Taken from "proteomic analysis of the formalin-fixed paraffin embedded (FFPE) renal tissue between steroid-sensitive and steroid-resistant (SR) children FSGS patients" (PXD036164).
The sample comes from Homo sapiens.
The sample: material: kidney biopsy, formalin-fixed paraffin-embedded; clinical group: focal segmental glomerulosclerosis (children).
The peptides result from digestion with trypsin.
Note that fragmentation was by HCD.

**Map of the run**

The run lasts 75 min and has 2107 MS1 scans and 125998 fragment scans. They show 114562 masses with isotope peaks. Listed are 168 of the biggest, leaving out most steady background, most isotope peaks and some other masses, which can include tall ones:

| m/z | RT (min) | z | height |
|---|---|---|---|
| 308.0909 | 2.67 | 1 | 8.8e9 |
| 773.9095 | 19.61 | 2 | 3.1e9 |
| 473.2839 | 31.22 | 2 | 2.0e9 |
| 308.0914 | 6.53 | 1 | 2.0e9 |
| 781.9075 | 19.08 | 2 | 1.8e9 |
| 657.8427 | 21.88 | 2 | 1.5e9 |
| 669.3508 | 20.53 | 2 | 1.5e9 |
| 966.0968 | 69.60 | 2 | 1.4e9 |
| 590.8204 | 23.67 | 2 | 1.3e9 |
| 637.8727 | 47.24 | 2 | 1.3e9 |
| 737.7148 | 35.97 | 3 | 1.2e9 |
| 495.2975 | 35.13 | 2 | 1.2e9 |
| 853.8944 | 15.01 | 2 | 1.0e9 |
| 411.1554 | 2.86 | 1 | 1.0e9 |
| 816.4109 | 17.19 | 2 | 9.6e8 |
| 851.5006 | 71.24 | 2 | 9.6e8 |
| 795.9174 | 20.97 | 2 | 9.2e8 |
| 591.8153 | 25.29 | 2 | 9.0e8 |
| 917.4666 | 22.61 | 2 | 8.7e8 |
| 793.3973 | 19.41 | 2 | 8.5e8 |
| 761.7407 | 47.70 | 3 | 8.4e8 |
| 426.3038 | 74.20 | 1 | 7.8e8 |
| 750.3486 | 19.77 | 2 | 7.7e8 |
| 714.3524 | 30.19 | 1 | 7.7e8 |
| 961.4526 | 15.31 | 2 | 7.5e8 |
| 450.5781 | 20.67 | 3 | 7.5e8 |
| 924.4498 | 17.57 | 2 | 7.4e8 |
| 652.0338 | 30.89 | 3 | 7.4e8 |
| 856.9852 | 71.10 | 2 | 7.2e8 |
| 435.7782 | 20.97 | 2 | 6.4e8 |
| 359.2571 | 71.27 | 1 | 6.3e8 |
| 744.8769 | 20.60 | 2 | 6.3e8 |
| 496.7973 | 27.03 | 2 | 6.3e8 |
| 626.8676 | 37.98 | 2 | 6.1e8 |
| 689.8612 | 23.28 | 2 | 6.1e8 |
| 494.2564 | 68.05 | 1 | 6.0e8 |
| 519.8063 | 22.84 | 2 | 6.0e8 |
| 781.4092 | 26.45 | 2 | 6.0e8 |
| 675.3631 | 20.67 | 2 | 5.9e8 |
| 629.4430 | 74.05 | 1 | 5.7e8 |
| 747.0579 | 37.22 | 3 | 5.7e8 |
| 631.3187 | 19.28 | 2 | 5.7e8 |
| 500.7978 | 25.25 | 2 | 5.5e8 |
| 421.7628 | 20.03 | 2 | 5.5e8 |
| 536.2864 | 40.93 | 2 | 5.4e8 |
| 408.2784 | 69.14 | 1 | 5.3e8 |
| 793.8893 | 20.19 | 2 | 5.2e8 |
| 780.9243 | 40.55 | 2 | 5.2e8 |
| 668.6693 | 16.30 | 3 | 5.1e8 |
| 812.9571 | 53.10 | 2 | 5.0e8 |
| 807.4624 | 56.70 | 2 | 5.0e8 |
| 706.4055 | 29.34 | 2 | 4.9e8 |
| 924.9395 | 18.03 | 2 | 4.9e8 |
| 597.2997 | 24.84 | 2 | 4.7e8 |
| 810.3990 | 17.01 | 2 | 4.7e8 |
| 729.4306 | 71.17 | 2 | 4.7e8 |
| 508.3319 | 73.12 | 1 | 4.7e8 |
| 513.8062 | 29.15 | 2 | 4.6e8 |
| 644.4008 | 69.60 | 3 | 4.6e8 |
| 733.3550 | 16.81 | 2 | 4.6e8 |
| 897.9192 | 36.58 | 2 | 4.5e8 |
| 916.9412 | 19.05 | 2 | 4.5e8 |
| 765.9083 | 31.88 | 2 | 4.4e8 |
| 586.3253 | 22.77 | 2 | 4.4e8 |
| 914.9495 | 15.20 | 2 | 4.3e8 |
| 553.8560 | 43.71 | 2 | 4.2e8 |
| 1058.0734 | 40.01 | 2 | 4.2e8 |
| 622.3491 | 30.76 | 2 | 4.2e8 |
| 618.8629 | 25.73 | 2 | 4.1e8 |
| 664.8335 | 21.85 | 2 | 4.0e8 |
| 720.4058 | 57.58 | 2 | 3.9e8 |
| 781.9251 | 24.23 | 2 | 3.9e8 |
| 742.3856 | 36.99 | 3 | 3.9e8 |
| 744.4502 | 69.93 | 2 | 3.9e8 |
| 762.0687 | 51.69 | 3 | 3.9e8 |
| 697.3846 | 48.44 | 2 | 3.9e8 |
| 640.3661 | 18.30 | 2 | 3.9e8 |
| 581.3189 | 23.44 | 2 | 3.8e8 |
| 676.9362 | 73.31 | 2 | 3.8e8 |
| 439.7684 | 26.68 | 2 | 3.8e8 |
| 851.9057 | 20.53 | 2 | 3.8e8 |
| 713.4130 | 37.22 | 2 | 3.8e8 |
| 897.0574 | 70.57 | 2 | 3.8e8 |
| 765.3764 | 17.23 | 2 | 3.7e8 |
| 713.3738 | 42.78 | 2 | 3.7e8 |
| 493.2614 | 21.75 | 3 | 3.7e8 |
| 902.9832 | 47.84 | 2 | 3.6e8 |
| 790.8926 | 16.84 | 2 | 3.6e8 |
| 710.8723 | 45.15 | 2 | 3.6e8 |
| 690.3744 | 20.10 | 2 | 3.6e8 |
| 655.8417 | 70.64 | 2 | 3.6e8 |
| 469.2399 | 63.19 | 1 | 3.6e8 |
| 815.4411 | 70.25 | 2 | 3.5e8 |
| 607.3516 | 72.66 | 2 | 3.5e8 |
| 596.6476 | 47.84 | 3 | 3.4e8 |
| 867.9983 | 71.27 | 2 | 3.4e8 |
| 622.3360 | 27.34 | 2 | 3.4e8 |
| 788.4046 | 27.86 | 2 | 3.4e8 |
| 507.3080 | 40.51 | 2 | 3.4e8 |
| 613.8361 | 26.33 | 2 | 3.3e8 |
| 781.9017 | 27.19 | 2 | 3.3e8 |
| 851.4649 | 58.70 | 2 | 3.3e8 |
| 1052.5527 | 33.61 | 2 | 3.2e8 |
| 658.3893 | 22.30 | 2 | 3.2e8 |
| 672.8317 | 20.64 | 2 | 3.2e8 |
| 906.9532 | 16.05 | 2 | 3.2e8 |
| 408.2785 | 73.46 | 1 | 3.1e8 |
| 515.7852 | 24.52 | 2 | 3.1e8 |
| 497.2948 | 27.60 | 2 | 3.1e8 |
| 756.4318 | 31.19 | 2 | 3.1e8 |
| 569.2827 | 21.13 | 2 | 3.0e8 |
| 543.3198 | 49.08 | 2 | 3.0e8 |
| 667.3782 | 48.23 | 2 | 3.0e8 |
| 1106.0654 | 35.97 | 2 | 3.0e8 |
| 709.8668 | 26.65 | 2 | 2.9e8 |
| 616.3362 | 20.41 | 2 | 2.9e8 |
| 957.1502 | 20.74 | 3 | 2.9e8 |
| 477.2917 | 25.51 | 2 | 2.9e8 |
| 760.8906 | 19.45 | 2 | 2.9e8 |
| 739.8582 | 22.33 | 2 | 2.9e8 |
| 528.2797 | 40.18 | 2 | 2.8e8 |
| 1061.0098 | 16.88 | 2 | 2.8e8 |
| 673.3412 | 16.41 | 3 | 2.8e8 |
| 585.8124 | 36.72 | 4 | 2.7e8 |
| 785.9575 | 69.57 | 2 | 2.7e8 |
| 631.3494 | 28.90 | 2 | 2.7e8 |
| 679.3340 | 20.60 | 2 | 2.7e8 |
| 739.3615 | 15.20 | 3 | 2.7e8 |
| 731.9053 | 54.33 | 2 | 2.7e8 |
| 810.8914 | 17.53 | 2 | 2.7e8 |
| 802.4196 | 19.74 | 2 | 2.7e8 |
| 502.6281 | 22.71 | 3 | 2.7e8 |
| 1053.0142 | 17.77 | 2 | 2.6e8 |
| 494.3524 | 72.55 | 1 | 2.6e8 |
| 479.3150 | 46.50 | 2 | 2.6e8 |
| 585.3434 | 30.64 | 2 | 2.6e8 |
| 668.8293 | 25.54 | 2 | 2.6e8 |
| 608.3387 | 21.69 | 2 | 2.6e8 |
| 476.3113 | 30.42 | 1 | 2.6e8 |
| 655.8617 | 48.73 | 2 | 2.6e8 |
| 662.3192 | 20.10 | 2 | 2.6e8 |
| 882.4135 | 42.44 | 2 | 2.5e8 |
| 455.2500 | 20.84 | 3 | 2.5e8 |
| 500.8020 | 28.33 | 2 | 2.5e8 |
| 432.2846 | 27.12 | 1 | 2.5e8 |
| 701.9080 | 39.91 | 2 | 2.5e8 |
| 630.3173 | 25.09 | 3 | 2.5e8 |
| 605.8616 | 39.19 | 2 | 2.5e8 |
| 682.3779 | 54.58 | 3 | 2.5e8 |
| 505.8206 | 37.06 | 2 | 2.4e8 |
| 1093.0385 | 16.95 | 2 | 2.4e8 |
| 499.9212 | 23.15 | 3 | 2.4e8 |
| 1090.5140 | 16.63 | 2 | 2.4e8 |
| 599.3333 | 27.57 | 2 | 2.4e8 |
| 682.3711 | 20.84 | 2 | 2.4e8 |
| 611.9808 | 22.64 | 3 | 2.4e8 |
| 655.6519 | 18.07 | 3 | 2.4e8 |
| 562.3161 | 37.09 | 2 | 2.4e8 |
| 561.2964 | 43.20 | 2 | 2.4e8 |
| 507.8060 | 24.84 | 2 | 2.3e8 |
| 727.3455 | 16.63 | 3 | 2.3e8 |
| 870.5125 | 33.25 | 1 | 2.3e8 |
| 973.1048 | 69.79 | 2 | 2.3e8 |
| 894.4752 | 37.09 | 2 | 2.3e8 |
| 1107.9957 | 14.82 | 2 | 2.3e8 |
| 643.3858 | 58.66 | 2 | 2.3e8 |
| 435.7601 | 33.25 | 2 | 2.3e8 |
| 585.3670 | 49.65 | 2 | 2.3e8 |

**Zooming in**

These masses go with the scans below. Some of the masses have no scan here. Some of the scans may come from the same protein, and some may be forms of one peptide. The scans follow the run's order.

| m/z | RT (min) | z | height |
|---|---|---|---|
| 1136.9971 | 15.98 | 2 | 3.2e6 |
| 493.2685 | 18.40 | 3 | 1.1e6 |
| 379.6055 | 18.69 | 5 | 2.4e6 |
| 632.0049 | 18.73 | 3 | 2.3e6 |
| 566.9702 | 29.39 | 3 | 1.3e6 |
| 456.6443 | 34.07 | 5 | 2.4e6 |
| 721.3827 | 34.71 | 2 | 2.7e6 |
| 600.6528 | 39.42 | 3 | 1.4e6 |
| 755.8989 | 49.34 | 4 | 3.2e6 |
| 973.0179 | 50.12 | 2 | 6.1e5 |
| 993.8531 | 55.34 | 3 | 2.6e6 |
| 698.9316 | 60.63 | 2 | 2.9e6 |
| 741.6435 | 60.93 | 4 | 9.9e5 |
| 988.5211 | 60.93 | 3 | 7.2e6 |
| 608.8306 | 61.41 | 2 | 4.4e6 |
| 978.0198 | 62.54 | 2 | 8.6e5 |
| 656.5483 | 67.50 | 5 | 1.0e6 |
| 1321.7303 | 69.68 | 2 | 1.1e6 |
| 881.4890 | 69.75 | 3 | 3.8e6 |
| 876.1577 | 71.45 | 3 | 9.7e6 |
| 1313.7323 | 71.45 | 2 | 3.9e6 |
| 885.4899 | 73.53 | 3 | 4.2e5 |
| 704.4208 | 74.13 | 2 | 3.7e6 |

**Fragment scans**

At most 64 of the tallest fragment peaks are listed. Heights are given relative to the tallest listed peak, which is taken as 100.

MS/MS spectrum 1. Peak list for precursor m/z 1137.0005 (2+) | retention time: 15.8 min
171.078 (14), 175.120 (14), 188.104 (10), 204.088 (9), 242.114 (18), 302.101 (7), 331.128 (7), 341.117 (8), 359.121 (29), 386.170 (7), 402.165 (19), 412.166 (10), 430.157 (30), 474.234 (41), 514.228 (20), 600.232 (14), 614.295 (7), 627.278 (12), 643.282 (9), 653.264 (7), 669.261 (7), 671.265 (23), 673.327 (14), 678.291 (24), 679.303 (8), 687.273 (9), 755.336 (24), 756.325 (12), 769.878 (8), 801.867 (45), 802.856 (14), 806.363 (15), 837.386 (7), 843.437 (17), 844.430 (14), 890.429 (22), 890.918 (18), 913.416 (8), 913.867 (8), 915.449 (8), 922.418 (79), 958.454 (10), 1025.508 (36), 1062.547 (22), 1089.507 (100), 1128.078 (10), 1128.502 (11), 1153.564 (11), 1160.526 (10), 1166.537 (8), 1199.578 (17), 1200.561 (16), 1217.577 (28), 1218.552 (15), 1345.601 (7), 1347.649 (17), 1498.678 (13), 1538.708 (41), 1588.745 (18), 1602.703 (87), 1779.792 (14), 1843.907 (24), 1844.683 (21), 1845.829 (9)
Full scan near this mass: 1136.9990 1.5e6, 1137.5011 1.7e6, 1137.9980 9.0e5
Assigned peaks: nothing assigned
ID: unidentified

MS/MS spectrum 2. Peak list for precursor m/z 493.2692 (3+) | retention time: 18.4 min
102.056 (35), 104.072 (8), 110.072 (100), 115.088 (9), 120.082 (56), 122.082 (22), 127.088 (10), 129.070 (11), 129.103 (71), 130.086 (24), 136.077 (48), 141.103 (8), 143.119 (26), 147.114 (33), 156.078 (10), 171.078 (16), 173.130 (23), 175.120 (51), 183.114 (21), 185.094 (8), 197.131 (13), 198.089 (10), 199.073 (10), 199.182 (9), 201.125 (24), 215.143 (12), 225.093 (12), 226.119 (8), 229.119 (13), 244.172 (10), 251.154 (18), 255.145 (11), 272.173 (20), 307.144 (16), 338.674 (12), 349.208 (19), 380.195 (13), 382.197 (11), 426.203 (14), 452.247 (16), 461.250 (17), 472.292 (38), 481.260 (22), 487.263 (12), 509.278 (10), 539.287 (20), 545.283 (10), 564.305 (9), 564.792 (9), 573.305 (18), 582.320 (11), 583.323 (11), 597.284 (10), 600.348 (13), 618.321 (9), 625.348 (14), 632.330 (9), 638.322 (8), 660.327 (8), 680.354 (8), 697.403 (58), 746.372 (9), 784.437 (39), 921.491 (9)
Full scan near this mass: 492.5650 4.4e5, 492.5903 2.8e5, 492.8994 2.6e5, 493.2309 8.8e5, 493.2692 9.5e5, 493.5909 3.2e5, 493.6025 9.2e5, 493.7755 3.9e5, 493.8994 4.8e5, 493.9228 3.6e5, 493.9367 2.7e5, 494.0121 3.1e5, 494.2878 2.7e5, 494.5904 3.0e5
Assigned peaks: y1 at 175.120; y2 at 272.173; y4 at 472.292; y5 at 600.348; y6 at 697.403; y6^2 at 349.208; y7 at 784.437; y8 at 921.491; y8^2 at 461.250; y10^2 at 582.320; y2-NH3 at 255.145; y5-NH3 at 583.323; y8-H2O^2 at 452.247; y9-NH3^2 at 509.278; y10-H2O^2 at 573.305; b2-H2O at 198.089; b2-NH3 at 199.073; b4-H2O at 426.203; b5-H2O at 539.287; b6-H2O^2 at 338.674; b7-H2O^2 at 382.197; parent-H2O^3 at 487.263; int. SL-CO at 173.130; int. SL-H2O at 183.114; int. SP at 185.094; int. SL at 201.125; int. PQ at 226.119; int. VE at 229.119; int. LH at 251.154; int. ELH at 380.195; immonium E at 102.056; immonium H at 110.072
ID: QSVELHSPQSLPR [0.99]

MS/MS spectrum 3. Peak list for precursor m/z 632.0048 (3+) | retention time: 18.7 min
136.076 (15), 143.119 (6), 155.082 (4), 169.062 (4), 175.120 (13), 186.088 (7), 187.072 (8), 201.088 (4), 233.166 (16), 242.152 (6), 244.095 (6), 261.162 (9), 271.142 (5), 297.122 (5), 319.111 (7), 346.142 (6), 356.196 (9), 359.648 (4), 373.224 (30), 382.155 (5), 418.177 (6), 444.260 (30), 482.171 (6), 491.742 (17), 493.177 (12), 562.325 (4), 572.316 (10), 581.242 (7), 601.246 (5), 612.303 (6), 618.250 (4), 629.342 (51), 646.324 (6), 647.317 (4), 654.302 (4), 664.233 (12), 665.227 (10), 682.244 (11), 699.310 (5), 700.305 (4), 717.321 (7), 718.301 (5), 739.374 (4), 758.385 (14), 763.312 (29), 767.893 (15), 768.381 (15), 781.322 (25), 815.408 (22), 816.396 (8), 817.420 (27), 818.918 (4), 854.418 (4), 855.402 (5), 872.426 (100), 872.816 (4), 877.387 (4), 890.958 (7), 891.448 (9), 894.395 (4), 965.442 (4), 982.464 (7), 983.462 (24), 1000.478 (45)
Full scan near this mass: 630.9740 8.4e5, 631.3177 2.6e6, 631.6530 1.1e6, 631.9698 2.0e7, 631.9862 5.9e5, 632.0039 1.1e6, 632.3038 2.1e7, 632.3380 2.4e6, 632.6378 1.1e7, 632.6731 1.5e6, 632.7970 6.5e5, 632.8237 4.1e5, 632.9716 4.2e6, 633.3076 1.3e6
Assigned peaks: y1 at 175.120; y4 at 562.325; y12^2 at 739.374; y13^2 at 767.893; y14^2 at 817.420; y15^2 at 890.958; b2 at 261.162; a2 at 233.166
ID: LFVGGIK[Methyl]EDTEEHHLR [0.20] / IFVGGIK[Methyl]EDTEEHHLR [0.05]

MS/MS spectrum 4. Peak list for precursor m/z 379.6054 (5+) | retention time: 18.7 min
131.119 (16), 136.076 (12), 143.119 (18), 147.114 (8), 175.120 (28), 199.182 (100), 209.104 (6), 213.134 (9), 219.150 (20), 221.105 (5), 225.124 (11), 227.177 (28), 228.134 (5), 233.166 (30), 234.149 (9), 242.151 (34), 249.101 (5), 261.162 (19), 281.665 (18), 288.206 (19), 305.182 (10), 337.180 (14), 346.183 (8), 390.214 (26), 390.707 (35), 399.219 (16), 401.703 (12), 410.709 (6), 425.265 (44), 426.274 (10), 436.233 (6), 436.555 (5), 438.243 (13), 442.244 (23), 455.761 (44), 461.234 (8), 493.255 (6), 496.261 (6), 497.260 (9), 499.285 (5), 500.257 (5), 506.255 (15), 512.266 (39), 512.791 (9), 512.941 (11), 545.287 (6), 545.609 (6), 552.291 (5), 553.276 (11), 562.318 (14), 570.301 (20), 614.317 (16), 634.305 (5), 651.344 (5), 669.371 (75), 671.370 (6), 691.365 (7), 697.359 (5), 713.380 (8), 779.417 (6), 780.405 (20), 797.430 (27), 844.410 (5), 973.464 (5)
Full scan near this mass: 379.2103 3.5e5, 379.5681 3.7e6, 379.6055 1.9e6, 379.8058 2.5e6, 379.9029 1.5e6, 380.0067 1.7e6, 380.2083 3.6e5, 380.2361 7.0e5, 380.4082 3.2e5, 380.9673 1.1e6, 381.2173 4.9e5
Assigned peaks: y1 at 175.120; y2 at 288.206; y3 at 425.265; y3^2 at 213.134; y4 at 562.318; y4^2 at 281.665; y5 at 691.365; y5^2 at 346.183; y6^2 at 410.709; y7^2 at 461.234; y10^3 at 436.555; y12^3 at 493.255; y13^3 at 512.266; y14^3 at 545.287; b2 at 261.162; y5-H2O^2 at 337.180; y6-H2O^2 at 401.703; a2 at 233.166; int. GGI at 228.134
ID: LFVGGIK[Methyl]EDTEEHHLR [0.60] / IFVGGIK[Methyl]EDTEEHHLR [0.20] / IFVGGIKE[Methyl]DTEEHHLR [0.05] / IFVGGIKED[Methyl]TEEHHLR [0.05]

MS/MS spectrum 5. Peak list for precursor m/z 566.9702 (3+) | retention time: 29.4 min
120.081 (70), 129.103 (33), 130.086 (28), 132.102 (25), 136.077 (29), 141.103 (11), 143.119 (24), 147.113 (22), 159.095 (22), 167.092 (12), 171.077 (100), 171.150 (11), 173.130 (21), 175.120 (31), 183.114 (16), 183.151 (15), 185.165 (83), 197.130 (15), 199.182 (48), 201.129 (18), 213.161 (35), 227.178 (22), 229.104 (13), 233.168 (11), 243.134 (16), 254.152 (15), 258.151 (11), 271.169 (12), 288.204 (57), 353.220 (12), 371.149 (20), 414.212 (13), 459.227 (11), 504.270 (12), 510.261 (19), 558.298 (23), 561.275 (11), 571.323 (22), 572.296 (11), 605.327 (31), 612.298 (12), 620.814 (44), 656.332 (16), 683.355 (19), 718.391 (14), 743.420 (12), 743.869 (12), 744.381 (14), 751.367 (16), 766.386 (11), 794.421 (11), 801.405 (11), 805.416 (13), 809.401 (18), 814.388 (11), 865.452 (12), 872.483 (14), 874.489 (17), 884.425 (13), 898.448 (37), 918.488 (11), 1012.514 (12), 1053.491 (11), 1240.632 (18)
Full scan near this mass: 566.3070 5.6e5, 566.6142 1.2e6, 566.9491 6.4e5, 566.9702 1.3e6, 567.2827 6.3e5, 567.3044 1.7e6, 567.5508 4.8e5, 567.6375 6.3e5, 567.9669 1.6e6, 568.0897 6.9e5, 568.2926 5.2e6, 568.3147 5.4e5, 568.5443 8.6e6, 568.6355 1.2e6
Assigned peaks: y1 at 175.120; y2 at 288.204; y5 at 605.327; y8 at 872.483; y13^2 at 743.869; b2 at 213.161; b7^2 at 414.212; b8 at 884.425; b7-H2O at 809.401; a2 at 185.165; immonium F at 120.081
ID: VLSEH[Carbamidomethyl]GFGPITTDIR [0.60] / VLSE[Carbamidomethyl]HGFGPITTDIR [0.10]

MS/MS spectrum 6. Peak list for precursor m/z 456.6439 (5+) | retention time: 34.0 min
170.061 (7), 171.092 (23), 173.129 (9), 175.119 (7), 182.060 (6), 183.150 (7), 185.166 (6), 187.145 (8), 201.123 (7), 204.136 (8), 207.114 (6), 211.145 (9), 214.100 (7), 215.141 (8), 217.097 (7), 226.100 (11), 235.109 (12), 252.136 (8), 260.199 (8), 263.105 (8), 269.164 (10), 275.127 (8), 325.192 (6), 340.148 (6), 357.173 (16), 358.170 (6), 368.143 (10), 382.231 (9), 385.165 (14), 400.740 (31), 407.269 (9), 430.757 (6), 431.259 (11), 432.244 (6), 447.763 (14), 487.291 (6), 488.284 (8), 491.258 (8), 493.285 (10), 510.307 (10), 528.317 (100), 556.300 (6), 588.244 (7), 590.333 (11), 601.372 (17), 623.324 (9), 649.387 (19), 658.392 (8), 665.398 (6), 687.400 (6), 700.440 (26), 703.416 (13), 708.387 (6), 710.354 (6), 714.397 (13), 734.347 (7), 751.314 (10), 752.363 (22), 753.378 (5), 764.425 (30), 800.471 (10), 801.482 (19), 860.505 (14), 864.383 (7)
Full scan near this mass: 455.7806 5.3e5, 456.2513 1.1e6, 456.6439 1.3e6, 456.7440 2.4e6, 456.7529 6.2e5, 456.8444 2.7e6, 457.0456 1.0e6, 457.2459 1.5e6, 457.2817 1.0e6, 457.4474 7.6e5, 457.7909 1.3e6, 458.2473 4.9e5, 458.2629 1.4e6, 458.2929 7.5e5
Assigned peaks: y2 at 269.164; y4 at 510.307; y7^2 at 382.231; y8 at 860.505; y8^2 at 430.757; y13^2 at 708.387; b2 at 201.123; b7 at 864.383; b12^2 at 710.354; y4-NH3 at 493.285; y6-NH3^2 at 325.192; a2 at 173.129
ID: LSFHTDYPALHHPPGVQLLH [0.50]

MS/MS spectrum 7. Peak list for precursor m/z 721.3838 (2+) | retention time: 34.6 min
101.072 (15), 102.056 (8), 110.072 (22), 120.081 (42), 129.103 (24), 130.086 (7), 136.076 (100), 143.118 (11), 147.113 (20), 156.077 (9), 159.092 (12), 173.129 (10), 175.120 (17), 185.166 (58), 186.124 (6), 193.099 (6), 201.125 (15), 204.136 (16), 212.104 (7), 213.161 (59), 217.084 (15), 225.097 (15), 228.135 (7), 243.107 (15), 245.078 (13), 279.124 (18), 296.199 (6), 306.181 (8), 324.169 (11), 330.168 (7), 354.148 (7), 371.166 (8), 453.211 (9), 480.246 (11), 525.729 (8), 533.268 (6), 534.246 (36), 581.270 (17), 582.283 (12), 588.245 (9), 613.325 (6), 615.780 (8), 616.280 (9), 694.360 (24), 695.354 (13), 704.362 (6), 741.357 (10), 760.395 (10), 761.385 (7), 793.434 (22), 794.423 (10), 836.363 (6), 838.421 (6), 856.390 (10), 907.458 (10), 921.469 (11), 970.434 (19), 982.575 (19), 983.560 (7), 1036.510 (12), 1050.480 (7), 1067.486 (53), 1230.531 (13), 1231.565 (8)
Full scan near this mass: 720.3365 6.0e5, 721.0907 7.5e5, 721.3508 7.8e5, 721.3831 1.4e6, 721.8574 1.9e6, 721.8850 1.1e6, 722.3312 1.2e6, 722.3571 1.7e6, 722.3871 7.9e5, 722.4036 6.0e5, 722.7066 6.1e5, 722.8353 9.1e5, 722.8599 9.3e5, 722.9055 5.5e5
Assigned peaks: b2 at 225.097; b3 at 324.169; b4 at 453.211; b5 at 581.270; b6 at 694.360; b7 at 793.434; b8 at 921.469; b10^2 at 582.283; immonium Q at 101.072; immonium E at 102.056; immonium H at 110.072; immonium F at 120.081
ID: SHVEQLVQNQFI [0.99]
Further peaks fit a co-eluting peptide: VLYPNDNFFEGK (2+, m/z 721.86): y1 at 147.113; y2 at 204.136; b2 at 213.161; y4 at 480.246; y6 at 741.357; y7 at 856.390; y8 at 970.434; y9 at 1067.486

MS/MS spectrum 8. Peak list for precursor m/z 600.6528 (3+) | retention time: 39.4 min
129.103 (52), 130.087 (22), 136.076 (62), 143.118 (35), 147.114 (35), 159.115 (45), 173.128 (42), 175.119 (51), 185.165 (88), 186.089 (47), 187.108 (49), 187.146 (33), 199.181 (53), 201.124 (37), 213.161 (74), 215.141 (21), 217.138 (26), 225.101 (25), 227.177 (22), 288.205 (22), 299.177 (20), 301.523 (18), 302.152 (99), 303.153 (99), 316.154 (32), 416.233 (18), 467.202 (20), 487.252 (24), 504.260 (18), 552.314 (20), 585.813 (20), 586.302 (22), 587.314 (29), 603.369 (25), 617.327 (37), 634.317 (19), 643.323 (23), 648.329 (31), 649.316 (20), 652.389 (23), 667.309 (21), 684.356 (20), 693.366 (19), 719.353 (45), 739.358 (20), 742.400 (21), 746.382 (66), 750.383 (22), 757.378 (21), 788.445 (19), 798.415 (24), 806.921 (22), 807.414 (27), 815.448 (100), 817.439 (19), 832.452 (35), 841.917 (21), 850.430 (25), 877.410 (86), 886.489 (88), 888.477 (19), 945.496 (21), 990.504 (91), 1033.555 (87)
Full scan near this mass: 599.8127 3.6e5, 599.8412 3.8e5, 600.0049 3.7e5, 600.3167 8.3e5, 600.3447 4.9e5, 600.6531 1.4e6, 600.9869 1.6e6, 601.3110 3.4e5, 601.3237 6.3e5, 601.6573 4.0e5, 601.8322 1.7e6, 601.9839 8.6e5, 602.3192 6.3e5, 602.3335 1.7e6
Assigned peaks: nothing assigned
ID: no peptide assigned

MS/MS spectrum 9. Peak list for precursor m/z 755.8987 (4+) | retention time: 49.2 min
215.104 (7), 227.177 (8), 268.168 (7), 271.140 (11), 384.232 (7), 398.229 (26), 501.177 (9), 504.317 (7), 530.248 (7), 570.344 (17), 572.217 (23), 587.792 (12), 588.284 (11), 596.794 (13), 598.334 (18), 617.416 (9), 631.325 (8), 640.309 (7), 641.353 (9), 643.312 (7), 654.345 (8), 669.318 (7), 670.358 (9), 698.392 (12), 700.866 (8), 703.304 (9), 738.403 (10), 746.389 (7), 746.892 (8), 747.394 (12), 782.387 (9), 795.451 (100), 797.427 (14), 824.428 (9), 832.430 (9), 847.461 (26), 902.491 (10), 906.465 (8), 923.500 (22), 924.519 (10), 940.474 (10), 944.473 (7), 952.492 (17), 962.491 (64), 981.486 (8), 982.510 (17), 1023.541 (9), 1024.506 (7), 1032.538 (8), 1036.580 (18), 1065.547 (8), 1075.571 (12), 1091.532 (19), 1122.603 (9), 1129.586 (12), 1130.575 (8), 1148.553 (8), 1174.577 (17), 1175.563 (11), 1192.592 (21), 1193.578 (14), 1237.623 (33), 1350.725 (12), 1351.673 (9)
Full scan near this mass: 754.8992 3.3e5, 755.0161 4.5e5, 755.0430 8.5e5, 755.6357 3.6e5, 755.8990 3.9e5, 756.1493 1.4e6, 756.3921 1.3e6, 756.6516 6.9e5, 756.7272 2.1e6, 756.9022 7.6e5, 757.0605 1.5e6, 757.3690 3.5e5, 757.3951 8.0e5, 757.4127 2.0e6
Assigned peaks: b2 at 215.104; b5 at 598.334; b7 at 824.428; b8 at 952.492; b10 at 1122.603; b11 at 1237.623; b12 at 1350.725; b17^2 at 940.474; y15-NH3^2 at 747.394; b21-NH3^2 at 1129.586
ID: DVNLRPEQLGDIC[Carbamidomethyl]VGNVLQPGAGAIM[Carbamidomethyl]AR [0.35]

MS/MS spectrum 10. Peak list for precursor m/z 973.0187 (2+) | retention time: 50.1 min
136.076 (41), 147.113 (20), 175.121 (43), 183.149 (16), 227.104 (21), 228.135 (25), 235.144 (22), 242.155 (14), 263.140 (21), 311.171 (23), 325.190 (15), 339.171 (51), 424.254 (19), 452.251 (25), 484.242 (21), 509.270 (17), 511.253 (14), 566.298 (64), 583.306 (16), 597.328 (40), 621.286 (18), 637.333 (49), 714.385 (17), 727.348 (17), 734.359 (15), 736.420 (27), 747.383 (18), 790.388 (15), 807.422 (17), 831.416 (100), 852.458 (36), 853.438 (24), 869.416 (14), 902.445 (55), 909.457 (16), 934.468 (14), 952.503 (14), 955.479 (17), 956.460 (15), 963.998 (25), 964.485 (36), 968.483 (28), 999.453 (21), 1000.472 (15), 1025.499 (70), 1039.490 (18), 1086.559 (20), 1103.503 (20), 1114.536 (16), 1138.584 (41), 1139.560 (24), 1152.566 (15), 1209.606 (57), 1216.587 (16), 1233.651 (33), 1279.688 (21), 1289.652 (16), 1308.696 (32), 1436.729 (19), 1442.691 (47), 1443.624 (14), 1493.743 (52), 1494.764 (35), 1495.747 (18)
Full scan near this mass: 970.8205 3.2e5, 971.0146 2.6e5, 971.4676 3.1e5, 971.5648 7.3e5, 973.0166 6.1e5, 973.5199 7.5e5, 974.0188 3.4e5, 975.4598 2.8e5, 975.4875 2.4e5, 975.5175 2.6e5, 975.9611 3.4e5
Assigned peaks: y1 at 175.121; y6 at 621.286; y7 at 734.359; y8 at 831.416; y9 at 968.483; y10 at 1025.499; y11 at 1138.584; y12 at 1209.606; y13 at 1308.696; y15 at 1436.729; y16 at 1493.743; y16^2 at 747.383; y18^2 at 852.458; b3 at 339.171; b4 at 452.251; b5 at 509.270; b6 at 566.298; b7 at 637.333; b9 at 807.422; b13-H2O^2 at 597.328; a3 at 311.171; a4 at 424.254; parent-H2O^2 at 963.998; parent-NH3^2 at 964.485; int. LGG at 228.135; int. NPL at 325.190
ID: [Formyl]-VNPLGGAVALGHPLGC[Carbamidomethyl]TGAR [0.90]

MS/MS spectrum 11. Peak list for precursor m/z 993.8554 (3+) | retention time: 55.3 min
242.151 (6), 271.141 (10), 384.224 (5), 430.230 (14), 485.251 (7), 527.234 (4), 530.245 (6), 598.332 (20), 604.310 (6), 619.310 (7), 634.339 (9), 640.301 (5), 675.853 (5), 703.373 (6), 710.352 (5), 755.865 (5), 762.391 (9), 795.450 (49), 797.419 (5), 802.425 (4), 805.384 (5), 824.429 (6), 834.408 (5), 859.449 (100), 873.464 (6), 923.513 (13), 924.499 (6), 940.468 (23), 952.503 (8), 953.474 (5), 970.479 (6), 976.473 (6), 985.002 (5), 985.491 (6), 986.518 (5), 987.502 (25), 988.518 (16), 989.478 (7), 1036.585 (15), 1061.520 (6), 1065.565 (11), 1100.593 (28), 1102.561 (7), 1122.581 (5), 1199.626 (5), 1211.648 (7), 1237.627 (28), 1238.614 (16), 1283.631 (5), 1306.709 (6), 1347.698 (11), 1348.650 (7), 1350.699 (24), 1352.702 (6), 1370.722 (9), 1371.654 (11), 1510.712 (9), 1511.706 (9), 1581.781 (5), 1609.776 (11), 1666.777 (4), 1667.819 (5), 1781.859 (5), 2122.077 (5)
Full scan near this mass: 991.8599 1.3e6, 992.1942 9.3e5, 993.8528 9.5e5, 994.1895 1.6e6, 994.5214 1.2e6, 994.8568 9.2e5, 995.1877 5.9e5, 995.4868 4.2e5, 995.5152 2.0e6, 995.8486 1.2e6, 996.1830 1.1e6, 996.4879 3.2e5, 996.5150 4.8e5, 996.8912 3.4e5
Assigned peaks: y6 at 634.339; y8 at 762.391; y9 at 859.449; y9^2 at 430.230; y10 at 987.502; y11 at 1100.593; y14 at 1370.722; b5 at 598.332; b7 at 824.429; b8 at 952.503; b9 at 1065.565; b10 at 1122.581; b11 at 1237.627; b11^2 at 619.310; b12 at 1350.699; b12^2 at 675.853; b13 at 1510.712; b13^2 at 755.865; b14 at 1609.776; b17^2 at 940.468; y9-CH4SO at 795.450; y10-NH3 at 970.479; y11-CH4SO at 1036.585; b18-NH3^2 at 988.518; int. QL at 242.151; int. VGN at 271.141; int. GNVL at 384.224; b13+i at 1511.706
ID: DVNLRPEQLGDIC[Carbamidomethyl]VGNVLQPGAGAIM[Oxidation]AR [0.99]

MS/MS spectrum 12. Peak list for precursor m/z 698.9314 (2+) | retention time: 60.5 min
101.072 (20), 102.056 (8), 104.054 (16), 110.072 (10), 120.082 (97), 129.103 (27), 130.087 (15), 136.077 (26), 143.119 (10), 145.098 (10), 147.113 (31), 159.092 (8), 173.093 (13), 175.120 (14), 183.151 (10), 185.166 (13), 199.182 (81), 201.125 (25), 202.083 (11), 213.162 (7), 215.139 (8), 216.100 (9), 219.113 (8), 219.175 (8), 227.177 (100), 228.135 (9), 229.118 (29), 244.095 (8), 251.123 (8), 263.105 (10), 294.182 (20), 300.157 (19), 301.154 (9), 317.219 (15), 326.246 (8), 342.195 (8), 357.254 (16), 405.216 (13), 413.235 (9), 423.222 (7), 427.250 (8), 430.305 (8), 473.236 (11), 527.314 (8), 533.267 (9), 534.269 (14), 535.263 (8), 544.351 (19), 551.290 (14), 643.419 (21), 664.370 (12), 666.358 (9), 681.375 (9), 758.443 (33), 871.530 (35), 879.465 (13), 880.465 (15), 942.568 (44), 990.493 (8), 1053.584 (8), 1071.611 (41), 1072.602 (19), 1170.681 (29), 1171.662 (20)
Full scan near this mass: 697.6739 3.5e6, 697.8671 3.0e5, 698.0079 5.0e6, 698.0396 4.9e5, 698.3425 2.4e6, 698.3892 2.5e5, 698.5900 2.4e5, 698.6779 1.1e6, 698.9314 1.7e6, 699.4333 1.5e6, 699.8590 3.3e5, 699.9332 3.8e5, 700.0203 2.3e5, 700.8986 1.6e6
Assigned peaks: y1 at 147.113; y3 at 317.219; y4 at 430.305; y5 at 544.351; y6 at 643.419; y7 at 758.443; y8 at 871.530; y9 at 942.568; y10 at 1071.611; y11 at 1170.681; b2 at 227.177; b3 at 326.246; y1-H2O at 129.103; y1-NH3 at 130.087; a2 at 199.182; int. LV-CO at 185.166; int. VE-CO at 201.125; int. LV at 213.162; int. NI at 228.135; int. VE at 229.118; int. VEA at 300.157; immonium E at 102.056
ID: LLVEALDVNIGIK [0.99]
Further peaks fit a co-eluting peptide: ATSNVFAMFDQSQIQEFK (3+, m/z 697.67): b2 at 173.093; y2 at 294.182; b5 at 473.236; y4 at 551.290; y5 at 664.370; y7 at 879.465

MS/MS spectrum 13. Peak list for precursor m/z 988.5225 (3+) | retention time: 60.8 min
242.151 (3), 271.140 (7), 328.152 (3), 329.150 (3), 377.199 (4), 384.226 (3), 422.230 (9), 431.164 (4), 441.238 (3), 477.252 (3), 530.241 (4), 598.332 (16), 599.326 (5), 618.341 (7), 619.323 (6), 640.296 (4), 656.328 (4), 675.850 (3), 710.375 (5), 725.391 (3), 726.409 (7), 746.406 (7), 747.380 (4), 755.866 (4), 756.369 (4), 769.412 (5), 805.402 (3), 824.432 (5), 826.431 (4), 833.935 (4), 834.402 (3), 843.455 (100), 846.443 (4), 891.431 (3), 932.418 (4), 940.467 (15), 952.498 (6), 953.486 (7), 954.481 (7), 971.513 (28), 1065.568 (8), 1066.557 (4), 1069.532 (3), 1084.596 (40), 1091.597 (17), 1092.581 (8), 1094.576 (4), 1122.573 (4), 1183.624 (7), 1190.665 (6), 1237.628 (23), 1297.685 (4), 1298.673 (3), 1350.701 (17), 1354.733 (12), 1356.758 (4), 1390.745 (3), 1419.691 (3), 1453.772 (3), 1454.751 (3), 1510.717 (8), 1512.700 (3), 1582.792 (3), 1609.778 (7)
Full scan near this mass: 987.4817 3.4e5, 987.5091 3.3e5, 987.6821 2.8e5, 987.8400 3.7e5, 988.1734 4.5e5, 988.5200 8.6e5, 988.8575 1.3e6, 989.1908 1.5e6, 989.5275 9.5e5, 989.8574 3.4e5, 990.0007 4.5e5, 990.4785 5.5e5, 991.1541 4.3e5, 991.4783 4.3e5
Against scan 11, this peptide measures about 16.00 Da lighter. The peaks in common include that scan's b11, b11^2, b12, b12^2, b13, b13^2, b14 and b17^2. Moved by the same mass, divided by the ion's charge: that scan's y6 to 618.341, y8 to 746.406, y9 to 843.455, y9^2 to 422.230, y10 to 971.513.
Assigned peaks: y3 at 377.199; y6 at 618.341; y8 at 746.406; y9 at 843.455; y9^2 at 422.230; y10 at 971.513; y11 at 1084.596; y13 at 1297.685; y14 at 1354.733; y15 at 1453.772; y23^2 at 1183.624; b3 at 329.150; b5 at 598.332; b7 at 824.432; b8 at 952.498; b9 at 1065.568; b10 at 1122.573; b11 at 1237.628; b11^2 at 619.323; b12 at 1350.701; b12^2 at 675.850; b13 at 1510.717; b13^2 at 755.866; b14 at 1609.778; b14^2 at 805.402; b17^2 at 940.467; y9-NH3 at 826.431; y10-NH3 at 954.481; int. QL at 242.151; int. VGN at 271.140; int. GNVL at 384.226; int. PEQLGD at 640.296; b13^2+i at 756.369
ID: DVNLRPEQLGDIC[Carbamidomethyl]VGNVLQPGAGAIMAR [0.99]

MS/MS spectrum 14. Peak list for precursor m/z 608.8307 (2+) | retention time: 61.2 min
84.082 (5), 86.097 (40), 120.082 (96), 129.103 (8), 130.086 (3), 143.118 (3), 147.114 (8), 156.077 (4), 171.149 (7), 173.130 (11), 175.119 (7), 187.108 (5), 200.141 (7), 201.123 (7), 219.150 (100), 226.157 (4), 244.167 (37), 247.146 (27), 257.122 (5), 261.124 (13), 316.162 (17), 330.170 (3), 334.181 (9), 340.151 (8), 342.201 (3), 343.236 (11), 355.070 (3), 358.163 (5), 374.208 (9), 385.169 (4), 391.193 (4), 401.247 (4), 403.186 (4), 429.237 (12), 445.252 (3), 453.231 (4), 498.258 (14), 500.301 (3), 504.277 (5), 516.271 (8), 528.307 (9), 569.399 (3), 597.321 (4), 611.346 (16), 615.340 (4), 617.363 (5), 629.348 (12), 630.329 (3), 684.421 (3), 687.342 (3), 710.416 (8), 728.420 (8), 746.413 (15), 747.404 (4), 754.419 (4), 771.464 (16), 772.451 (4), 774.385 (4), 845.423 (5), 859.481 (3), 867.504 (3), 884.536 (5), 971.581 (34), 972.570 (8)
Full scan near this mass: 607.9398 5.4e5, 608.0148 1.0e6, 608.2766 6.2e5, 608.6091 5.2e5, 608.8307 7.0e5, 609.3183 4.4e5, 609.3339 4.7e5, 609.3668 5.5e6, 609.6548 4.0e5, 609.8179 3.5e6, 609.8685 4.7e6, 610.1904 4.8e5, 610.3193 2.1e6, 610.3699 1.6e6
Assigned peaks: y1 at 175.119; y3 at 391.193; y4 at 504.277; y5 at 617.363; y6 at 746.413; y7 at 859.481; b3 at 358.163; b3-H2O at 340.151; b4-H2O at 453.231; a3 at 330.170; immonium L/I at 86.097
ID: [Formyl]-IDTIEIITDR [0.40]

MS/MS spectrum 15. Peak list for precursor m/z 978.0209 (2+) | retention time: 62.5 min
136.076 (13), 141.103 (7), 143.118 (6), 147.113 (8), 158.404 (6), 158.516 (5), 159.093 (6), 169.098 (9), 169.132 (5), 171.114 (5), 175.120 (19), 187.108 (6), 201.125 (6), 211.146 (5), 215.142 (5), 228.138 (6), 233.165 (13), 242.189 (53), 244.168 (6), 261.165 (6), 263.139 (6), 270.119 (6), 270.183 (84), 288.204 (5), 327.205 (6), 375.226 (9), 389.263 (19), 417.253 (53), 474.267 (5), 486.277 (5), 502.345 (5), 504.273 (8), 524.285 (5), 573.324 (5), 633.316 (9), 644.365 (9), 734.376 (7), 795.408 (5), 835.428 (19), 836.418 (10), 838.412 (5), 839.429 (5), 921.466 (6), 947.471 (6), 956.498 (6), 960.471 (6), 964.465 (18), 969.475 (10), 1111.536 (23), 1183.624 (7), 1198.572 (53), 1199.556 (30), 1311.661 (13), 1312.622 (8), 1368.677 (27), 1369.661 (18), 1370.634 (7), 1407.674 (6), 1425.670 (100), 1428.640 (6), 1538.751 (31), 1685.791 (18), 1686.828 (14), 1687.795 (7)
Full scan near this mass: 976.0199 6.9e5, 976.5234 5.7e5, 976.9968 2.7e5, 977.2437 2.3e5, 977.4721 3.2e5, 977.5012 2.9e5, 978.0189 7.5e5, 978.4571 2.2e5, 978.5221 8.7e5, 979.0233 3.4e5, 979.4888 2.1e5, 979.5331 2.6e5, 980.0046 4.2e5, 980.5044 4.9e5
Assigned peaks: y1 at 175.120; y2 at 288.204; y4 at 504.273; y5 at 633.316; y6 at 734.376; y7 at 835.428; y8 at 964.465; y9 at 1111.536; y10 at 1198.572; y11 at 1311.661; y12 at 1368.677; y13 at 1425.670; y14 at 1538.751; b2 at 270.183; b3 at 417.253; y4-H2O at 486.277; y13-H2O at 1407.674; a2 at 242.189; a3 at 389.263; int. IG-CO at 143.118; int. IG at 171.114; int. LS at 201.125; int. IGG at 228.138
ID: K[Formyl]LFIGGLSFETTEESLR [0.90]

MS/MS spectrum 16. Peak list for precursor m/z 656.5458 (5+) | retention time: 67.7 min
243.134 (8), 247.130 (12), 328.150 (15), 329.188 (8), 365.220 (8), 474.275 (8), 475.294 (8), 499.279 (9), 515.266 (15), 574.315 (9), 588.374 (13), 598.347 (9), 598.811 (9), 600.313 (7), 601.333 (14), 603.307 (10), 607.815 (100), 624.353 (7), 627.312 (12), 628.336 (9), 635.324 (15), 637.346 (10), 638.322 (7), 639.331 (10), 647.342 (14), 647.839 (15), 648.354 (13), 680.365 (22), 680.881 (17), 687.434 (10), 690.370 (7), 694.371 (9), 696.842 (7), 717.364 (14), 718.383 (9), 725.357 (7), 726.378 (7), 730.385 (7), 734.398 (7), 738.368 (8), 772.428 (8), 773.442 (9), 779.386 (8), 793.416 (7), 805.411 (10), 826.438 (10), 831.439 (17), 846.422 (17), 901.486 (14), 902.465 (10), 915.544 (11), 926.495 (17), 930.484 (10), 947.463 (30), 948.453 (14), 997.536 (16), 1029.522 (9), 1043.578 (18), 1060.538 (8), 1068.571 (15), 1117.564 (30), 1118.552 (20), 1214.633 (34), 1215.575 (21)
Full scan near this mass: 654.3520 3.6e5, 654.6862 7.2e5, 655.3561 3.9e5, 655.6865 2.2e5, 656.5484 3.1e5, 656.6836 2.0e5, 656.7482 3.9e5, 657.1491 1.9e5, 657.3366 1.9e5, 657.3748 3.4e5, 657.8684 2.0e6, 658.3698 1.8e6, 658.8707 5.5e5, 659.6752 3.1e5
Assigned peaks: nothing assigned
ID: no peptide assigned

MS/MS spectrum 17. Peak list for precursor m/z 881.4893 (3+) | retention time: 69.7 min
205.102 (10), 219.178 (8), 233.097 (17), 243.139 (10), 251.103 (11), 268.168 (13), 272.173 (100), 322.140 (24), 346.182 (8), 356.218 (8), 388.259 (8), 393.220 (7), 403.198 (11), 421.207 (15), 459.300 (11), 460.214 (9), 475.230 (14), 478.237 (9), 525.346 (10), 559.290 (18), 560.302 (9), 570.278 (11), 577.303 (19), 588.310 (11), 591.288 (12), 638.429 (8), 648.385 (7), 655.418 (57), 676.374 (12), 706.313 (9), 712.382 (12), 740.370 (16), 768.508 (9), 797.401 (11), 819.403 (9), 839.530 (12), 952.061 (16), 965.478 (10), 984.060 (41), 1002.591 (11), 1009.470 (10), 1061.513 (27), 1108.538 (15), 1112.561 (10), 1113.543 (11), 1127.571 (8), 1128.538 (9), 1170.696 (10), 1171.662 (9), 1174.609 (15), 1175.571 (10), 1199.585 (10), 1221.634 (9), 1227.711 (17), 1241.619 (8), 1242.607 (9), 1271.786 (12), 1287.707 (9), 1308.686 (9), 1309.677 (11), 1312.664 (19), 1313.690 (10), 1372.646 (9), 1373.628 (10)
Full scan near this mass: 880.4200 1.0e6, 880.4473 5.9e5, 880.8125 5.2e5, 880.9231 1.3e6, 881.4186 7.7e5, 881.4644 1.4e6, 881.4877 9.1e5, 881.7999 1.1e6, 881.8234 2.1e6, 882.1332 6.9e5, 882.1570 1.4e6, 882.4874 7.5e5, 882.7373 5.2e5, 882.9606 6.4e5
Assigned peaks: y3 at 388.259; y4 at 459.300; y6 at 655.418; y7 at 768.508; y8 at 839.530; y9 at 1002.591; y11 at 1170.696; y12 at 1227.711; y19^2 at 984.060; b2 at 251.103; b3 at 322.140; b4 at 421.207; b6 at 577.303; b7 at 676.374; b2-H2O at 233.097; b4-H2O at 403.198; b6-H2O at 559.290; int. IGP at 268.168
ID: SYAVVGVPPDIM[Oxidation]GIGPAYAIPVALQK [0.98]
Further peaks fit a co-eluting peptide: TMLELINQLDGFDPR (2+, m/z 881.45): y2 at 272.173; b3 at 346.182; b5 at 588.310; y5 at 591.288; y7 at 819.403; y9 at 1061.513

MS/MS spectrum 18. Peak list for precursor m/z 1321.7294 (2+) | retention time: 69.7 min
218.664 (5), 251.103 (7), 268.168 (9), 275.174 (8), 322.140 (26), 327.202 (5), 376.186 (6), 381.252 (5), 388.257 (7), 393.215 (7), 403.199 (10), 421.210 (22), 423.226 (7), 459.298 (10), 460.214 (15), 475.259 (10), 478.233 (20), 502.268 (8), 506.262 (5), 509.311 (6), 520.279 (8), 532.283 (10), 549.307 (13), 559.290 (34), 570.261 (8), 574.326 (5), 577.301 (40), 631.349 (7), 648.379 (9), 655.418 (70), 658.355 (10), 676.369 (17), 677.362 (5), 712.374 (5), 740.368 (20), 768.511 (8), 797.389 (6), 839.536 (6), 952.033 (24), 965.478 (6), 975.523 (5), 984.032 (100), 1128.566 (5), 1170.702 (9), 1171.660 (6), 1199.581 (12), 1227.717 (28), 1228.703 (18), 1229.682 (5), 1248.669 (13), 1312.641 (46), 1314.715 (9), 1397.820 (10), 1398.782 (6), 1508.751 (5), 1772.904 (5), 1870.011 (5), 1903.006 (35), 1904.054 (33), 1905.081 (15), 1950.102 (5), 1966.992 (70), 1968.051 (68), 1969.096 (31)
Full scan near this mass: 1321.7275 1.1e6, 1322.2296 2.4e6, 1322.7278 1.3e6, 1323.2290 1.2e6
The same neutral mass as scan 17, at another charge and at about the same time. The peaks in common include scan 17's b7, y3, y4, y6, y7, y8, y11 and y12.
Assigned peaks: y2 at 275.174; y3 at 388.257; y4 at 459.298; y6 at 655.418; y7 at 768.511; y8 at 839.536; y11 at 1170.702; y12 at 1227.717; y14 at 1397.820; y18 at 1870.011; y19^2 at 984.032; b2 at 251.103; b3 at 322.140; b4 at 421.210; b5 at 520.279; b6 at 577.301; b7 at 676.369; y19-NH3^2 at 975.523; b4-H2O at 403.199; b5-H2O at 502.268; b6-H2O at 559.290; b7-H2O at 658.355; a4 at 393.215; a6 at 549.307; a7 at 648.379; int. IGP at 268.168; int. AVVG at 327.202; int. AIPV at 381.252; int. PPDI at 423.226; int. PVALQ at 509.311; int. PPDIM[Oxidation] at 570.261
ID: SYAVVGVPPDIM[Oxidation]GIGPAYAIPVALQK [0.99]

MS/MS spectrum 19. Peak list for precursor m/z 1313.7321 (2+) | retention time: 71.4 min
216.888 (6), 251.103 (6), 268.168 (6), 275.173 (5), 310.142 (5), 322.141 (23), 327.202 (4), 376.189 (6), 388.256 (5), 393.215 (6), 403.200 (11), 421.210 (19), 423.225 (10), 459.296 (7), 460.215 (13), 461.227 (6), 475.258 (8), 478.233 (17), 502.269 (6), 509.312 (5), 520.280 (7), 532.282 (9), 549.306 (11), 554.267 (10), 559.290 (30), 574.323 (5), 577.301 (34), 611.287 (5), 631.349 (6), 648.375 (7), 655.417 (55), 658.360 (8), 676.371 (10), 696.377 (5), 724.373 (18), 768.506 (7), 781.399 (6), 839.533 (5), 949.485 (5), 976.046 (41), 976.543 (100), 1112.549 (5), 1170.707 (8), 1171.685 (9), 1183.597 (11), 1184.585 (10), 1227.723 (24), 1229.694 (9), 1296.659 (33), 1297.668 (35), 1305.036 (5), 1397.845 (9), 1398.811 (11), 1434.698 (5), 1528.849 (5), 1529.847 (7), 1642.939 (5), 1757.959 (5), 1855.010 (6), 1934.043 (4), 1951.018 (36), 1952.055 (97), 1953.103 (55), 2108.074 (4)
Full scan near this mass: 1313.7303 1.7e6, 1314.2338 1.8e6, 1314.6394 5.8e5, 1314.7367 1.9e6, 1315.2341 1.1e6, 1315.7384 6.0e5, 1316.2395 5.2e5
Against scan 18, the neutral mass is about 15.99 Da lighter. Shared peaks include scan 18's y2, y3, y4, y6, y7, y8, y11 and y12. Shifted by that mass, divided by the ion's charge: scan 18's y19^2 to 976.046.
Assigned peaks: y2 at 275.173; y3 at 388.256; y4 at 459.296; y6 at 655.417; y7 at 768.506; y8 at 839.533; y11 at 1170.707; y12 at 1227.723; y15 at 1528.849; y19^2 at 976.046; b2 at 251.103; b3 at 322.141; b4 at 421.210; b5 at 520.280; b6 at 577.301; b7 at 676.371; y19-NH3 at 1934.043; b4-H2O at 403.200; b5-H2O at 502.269; b6-H2O at 559.290; b7-H2O at 658.360; a4 at 393.215; a6 at 549.306; a7 at 648.375; int. IGP at 268.168; int. PPD at 310.142; int. AVVG at 327.202; int. PPDI at 423.225; int. PVALQ at 509.312; int. PPDIM at 554.267; int. PPDIMG at 611.287; y15+i at 1529.847
ID: SYAVVGVPPDIMGIGPAYAIPVALQK [0.99]

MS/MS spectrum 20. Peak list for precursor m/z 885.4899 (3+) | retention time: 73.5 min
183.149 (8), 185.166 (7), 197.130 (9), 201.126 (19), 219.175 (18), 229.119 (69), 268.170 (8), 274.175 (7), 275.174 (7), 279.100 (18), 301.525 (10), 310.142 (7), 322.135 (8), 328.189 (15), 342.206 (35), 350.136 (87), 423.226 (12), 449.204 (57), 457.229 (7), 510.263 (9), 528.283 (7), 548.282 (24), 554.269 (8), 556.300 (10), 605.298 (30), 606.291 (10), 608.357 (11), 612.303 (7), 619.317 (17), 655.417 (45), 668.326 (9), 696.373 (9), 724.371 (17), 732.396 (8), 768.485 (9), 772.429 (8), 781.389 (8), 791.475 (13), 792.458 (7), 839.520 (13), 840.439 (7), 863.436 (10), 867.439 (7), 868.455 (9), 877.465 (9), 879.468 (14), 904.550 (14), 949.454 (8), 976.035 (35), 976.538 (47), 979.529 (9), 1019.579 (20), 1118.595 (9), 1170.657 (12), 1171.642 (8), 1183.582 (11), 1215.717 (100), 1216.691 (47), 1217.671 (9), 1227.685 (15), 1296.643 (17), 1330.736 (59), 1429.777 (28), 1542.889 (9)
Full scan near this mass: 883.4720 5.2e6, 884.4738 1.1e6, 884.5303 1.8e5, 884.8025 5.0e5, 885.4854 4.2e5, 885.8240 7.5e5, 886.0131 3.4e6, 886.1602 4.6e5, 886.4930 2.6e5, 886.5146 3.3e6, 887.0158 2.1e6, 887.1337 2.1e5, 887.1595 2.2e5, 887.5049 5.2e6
Assigned peaks: y2 at 275.174; y6 at 655.417; y7 at 768.485; y19^2 at 976.035; b2 at 279.100; b3 at 350.136; b4 at 449.204; b5 at 548.282; b6 at 605.298; b13-H2O at 1296.643; a3 at 322.135; parent-H2O^3 at 879.468; int. PPD at 310.142; int. PPDI at 423.226; int. PPDIM at 554.269; y19^2+i at 976.538
ID: [Formyl]-SYAVVGVPPDIMGIGPAYAIPVALQK [0.40]

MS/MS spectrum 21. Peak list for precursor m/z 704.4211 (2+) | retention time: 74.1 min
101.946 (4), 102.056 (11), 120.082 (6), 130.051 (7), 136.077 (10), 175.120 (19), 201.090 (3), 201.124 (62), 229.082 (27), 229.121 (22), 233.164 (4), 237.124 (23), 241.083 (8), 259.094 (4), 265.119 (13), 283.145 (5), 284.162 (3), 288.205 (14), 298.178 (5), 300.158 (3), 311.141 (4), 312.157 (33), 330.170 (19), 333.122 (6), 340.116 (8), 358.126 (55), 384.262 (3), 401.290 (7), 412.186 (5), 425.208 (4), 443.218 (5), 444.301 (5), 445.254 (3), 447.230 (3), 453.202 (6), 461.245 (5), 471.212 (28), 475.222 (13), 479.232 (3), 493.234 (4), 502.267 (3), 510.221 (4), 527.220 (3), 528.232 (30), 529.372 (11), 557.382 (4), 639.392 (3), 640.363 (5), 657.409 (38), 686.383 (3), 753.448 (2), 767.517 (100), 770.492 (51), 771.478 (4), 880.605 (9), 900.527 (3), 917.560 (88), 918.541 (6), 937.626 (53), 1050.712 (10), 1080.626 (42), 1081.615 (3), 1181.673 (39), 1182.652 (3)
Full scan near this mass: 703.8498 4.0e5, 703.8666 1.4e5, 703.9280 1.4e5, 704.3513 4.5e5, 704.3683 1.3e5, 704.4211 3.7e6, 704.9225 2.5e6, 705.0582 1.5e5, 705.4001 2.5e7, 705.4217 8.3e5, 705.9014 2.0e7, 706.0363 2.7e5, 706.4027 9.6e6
Assigned peaks: y1 at 175.120; y2 at 288.205; y5 at 557.382; y7 at 767.517; y7^2 at 384.262; y8 at 880.605; y9 at 937.626; y10 at 1050.712; b2 at 229.082; b3 at 358.126; b4 at 471.212; b5 at 528.232; b3-H2O at 340.116; b4-H2O at 453.202; b5-H2O at 510.221; a2 at 201.090; a4 at 443.218; int. ELG at 300.158; immonium E at 102.056
ID: [Formyl]-AEELGLPILGVLR [0.80]

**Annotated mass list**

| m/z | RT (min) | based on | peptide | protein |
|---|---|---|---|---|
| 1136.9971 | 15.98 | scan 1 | unknown | - |
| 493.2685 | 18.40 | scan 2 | QSVELHSPQSLPR | AQP2 |
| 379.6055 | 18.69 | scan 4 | LFVGGIK[Methyl]EDTEEHHLR (site uncertain) | HNRNPA2B1 (or a close relative) |
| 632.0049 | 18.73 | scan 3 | LFVGGIK[Methyl]EDTEEHHLR (only a guess) | HNRNPA2B1 (or a close relative), if the peptide is right |
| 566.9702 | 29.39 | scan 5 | VLSEH[Carbamidomethyl]GFGPITTDIR (uncertain) | MSRA, if the peptide is right |
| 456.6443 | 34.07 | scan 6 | LSFHTDYPALHHPPGVQLLH (uncertain) | BBOX1, if the peptide is right |
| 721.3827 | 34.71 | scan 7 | SHVEQLVQNQFI | THNSL1 |
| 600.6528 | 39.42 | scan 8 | unknown | - |
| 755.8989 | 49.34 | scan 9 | DVNLRPEQLGDIC[Carbamidomethyl]VGNVLQPGAGAIM[Carbamidomethyl]AR (only a guess) | ACAA1, if the peptide is right |
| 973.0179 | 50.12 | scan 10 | [Formyl]-VNPLGGAVALGHPLGC[Carbamidomethyl]TGAR | ACAA1 |
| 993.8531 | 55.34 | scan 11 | DVNLRPEQLGDIC[Carbamidomethyl]VGNVLQPGAGAIM[Oxidation]AR | ACAA1 |
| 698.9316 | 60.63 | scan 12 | LLVEALDVNIGIK | BBOX1 |
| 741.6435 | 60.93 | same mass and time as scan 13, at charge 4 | DVNLRPEQLGDIC[Carbamidomethyl]VGNVLQPGAGAIMAR | ACAA1 |
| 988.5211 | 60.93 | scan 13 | DVNLRPEQLGDIC[Carbamidomethyl]VGNVLQPGAGAIMAR | ACAA1 |
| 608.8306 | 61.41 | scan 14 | [Formyl]-IDTIEIITDR (only a guess) | HNRNPA2B1, if the peptide is right |
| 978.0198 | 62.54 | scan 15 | K[Formyl]LFIGGLSFETTEESLR | HNRNPA2B1 |
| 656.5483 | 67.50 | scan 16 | unknown | - |
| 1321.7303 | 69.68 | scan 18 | SYAVVGVPPDIM[Oxidation]GIGPAYAIPVALQK | ACAA1 |
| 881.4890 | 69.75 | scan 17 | SYAVVGVPPDIM[Oxidation]GIGPAYAIPVALQK | ACAA1 |
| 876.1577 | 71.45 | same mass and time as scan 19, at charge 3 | SYAVVGVPPDIMGIGPAYAIPVALQK | ACAA1 |
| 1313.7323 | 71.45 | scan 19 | SYAVVGVPPDIMGIGPAYAIPVALQK | ACAA1 |
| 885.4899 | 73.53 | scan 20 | [Formyl]-SYAVVGVPPDIMGIGPAYAIPVALQK (only a guess) | ACAA1, if the peptide is right |
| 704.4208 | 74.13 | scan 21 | [Formyl]-AEELGLPILGVLR (uncertain) | ACAA1, if the peptide is right |

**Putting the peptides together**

- Scans 4 and 15: 2 peptides of Heterogeneous nuclear ribonucleoproteins A2/B1 (HNRNPA2B1, P22626). These scans cover residues 22-38 and 114-129 of its 353 residues. 1 of the peptides could also come from a close relative. Scans 3 and 14 may belong here too.
- Scans 10, 11, 13, 17, 18 and 19: 3 peptides of 3-ketoacyl-CoA thiolase, peroxisomal (ACAA1, P09110). These scans cover residues 75-102, 306-331 and 366-385 of its 424 residues. Scans 9, 20 and 21 may belong here too.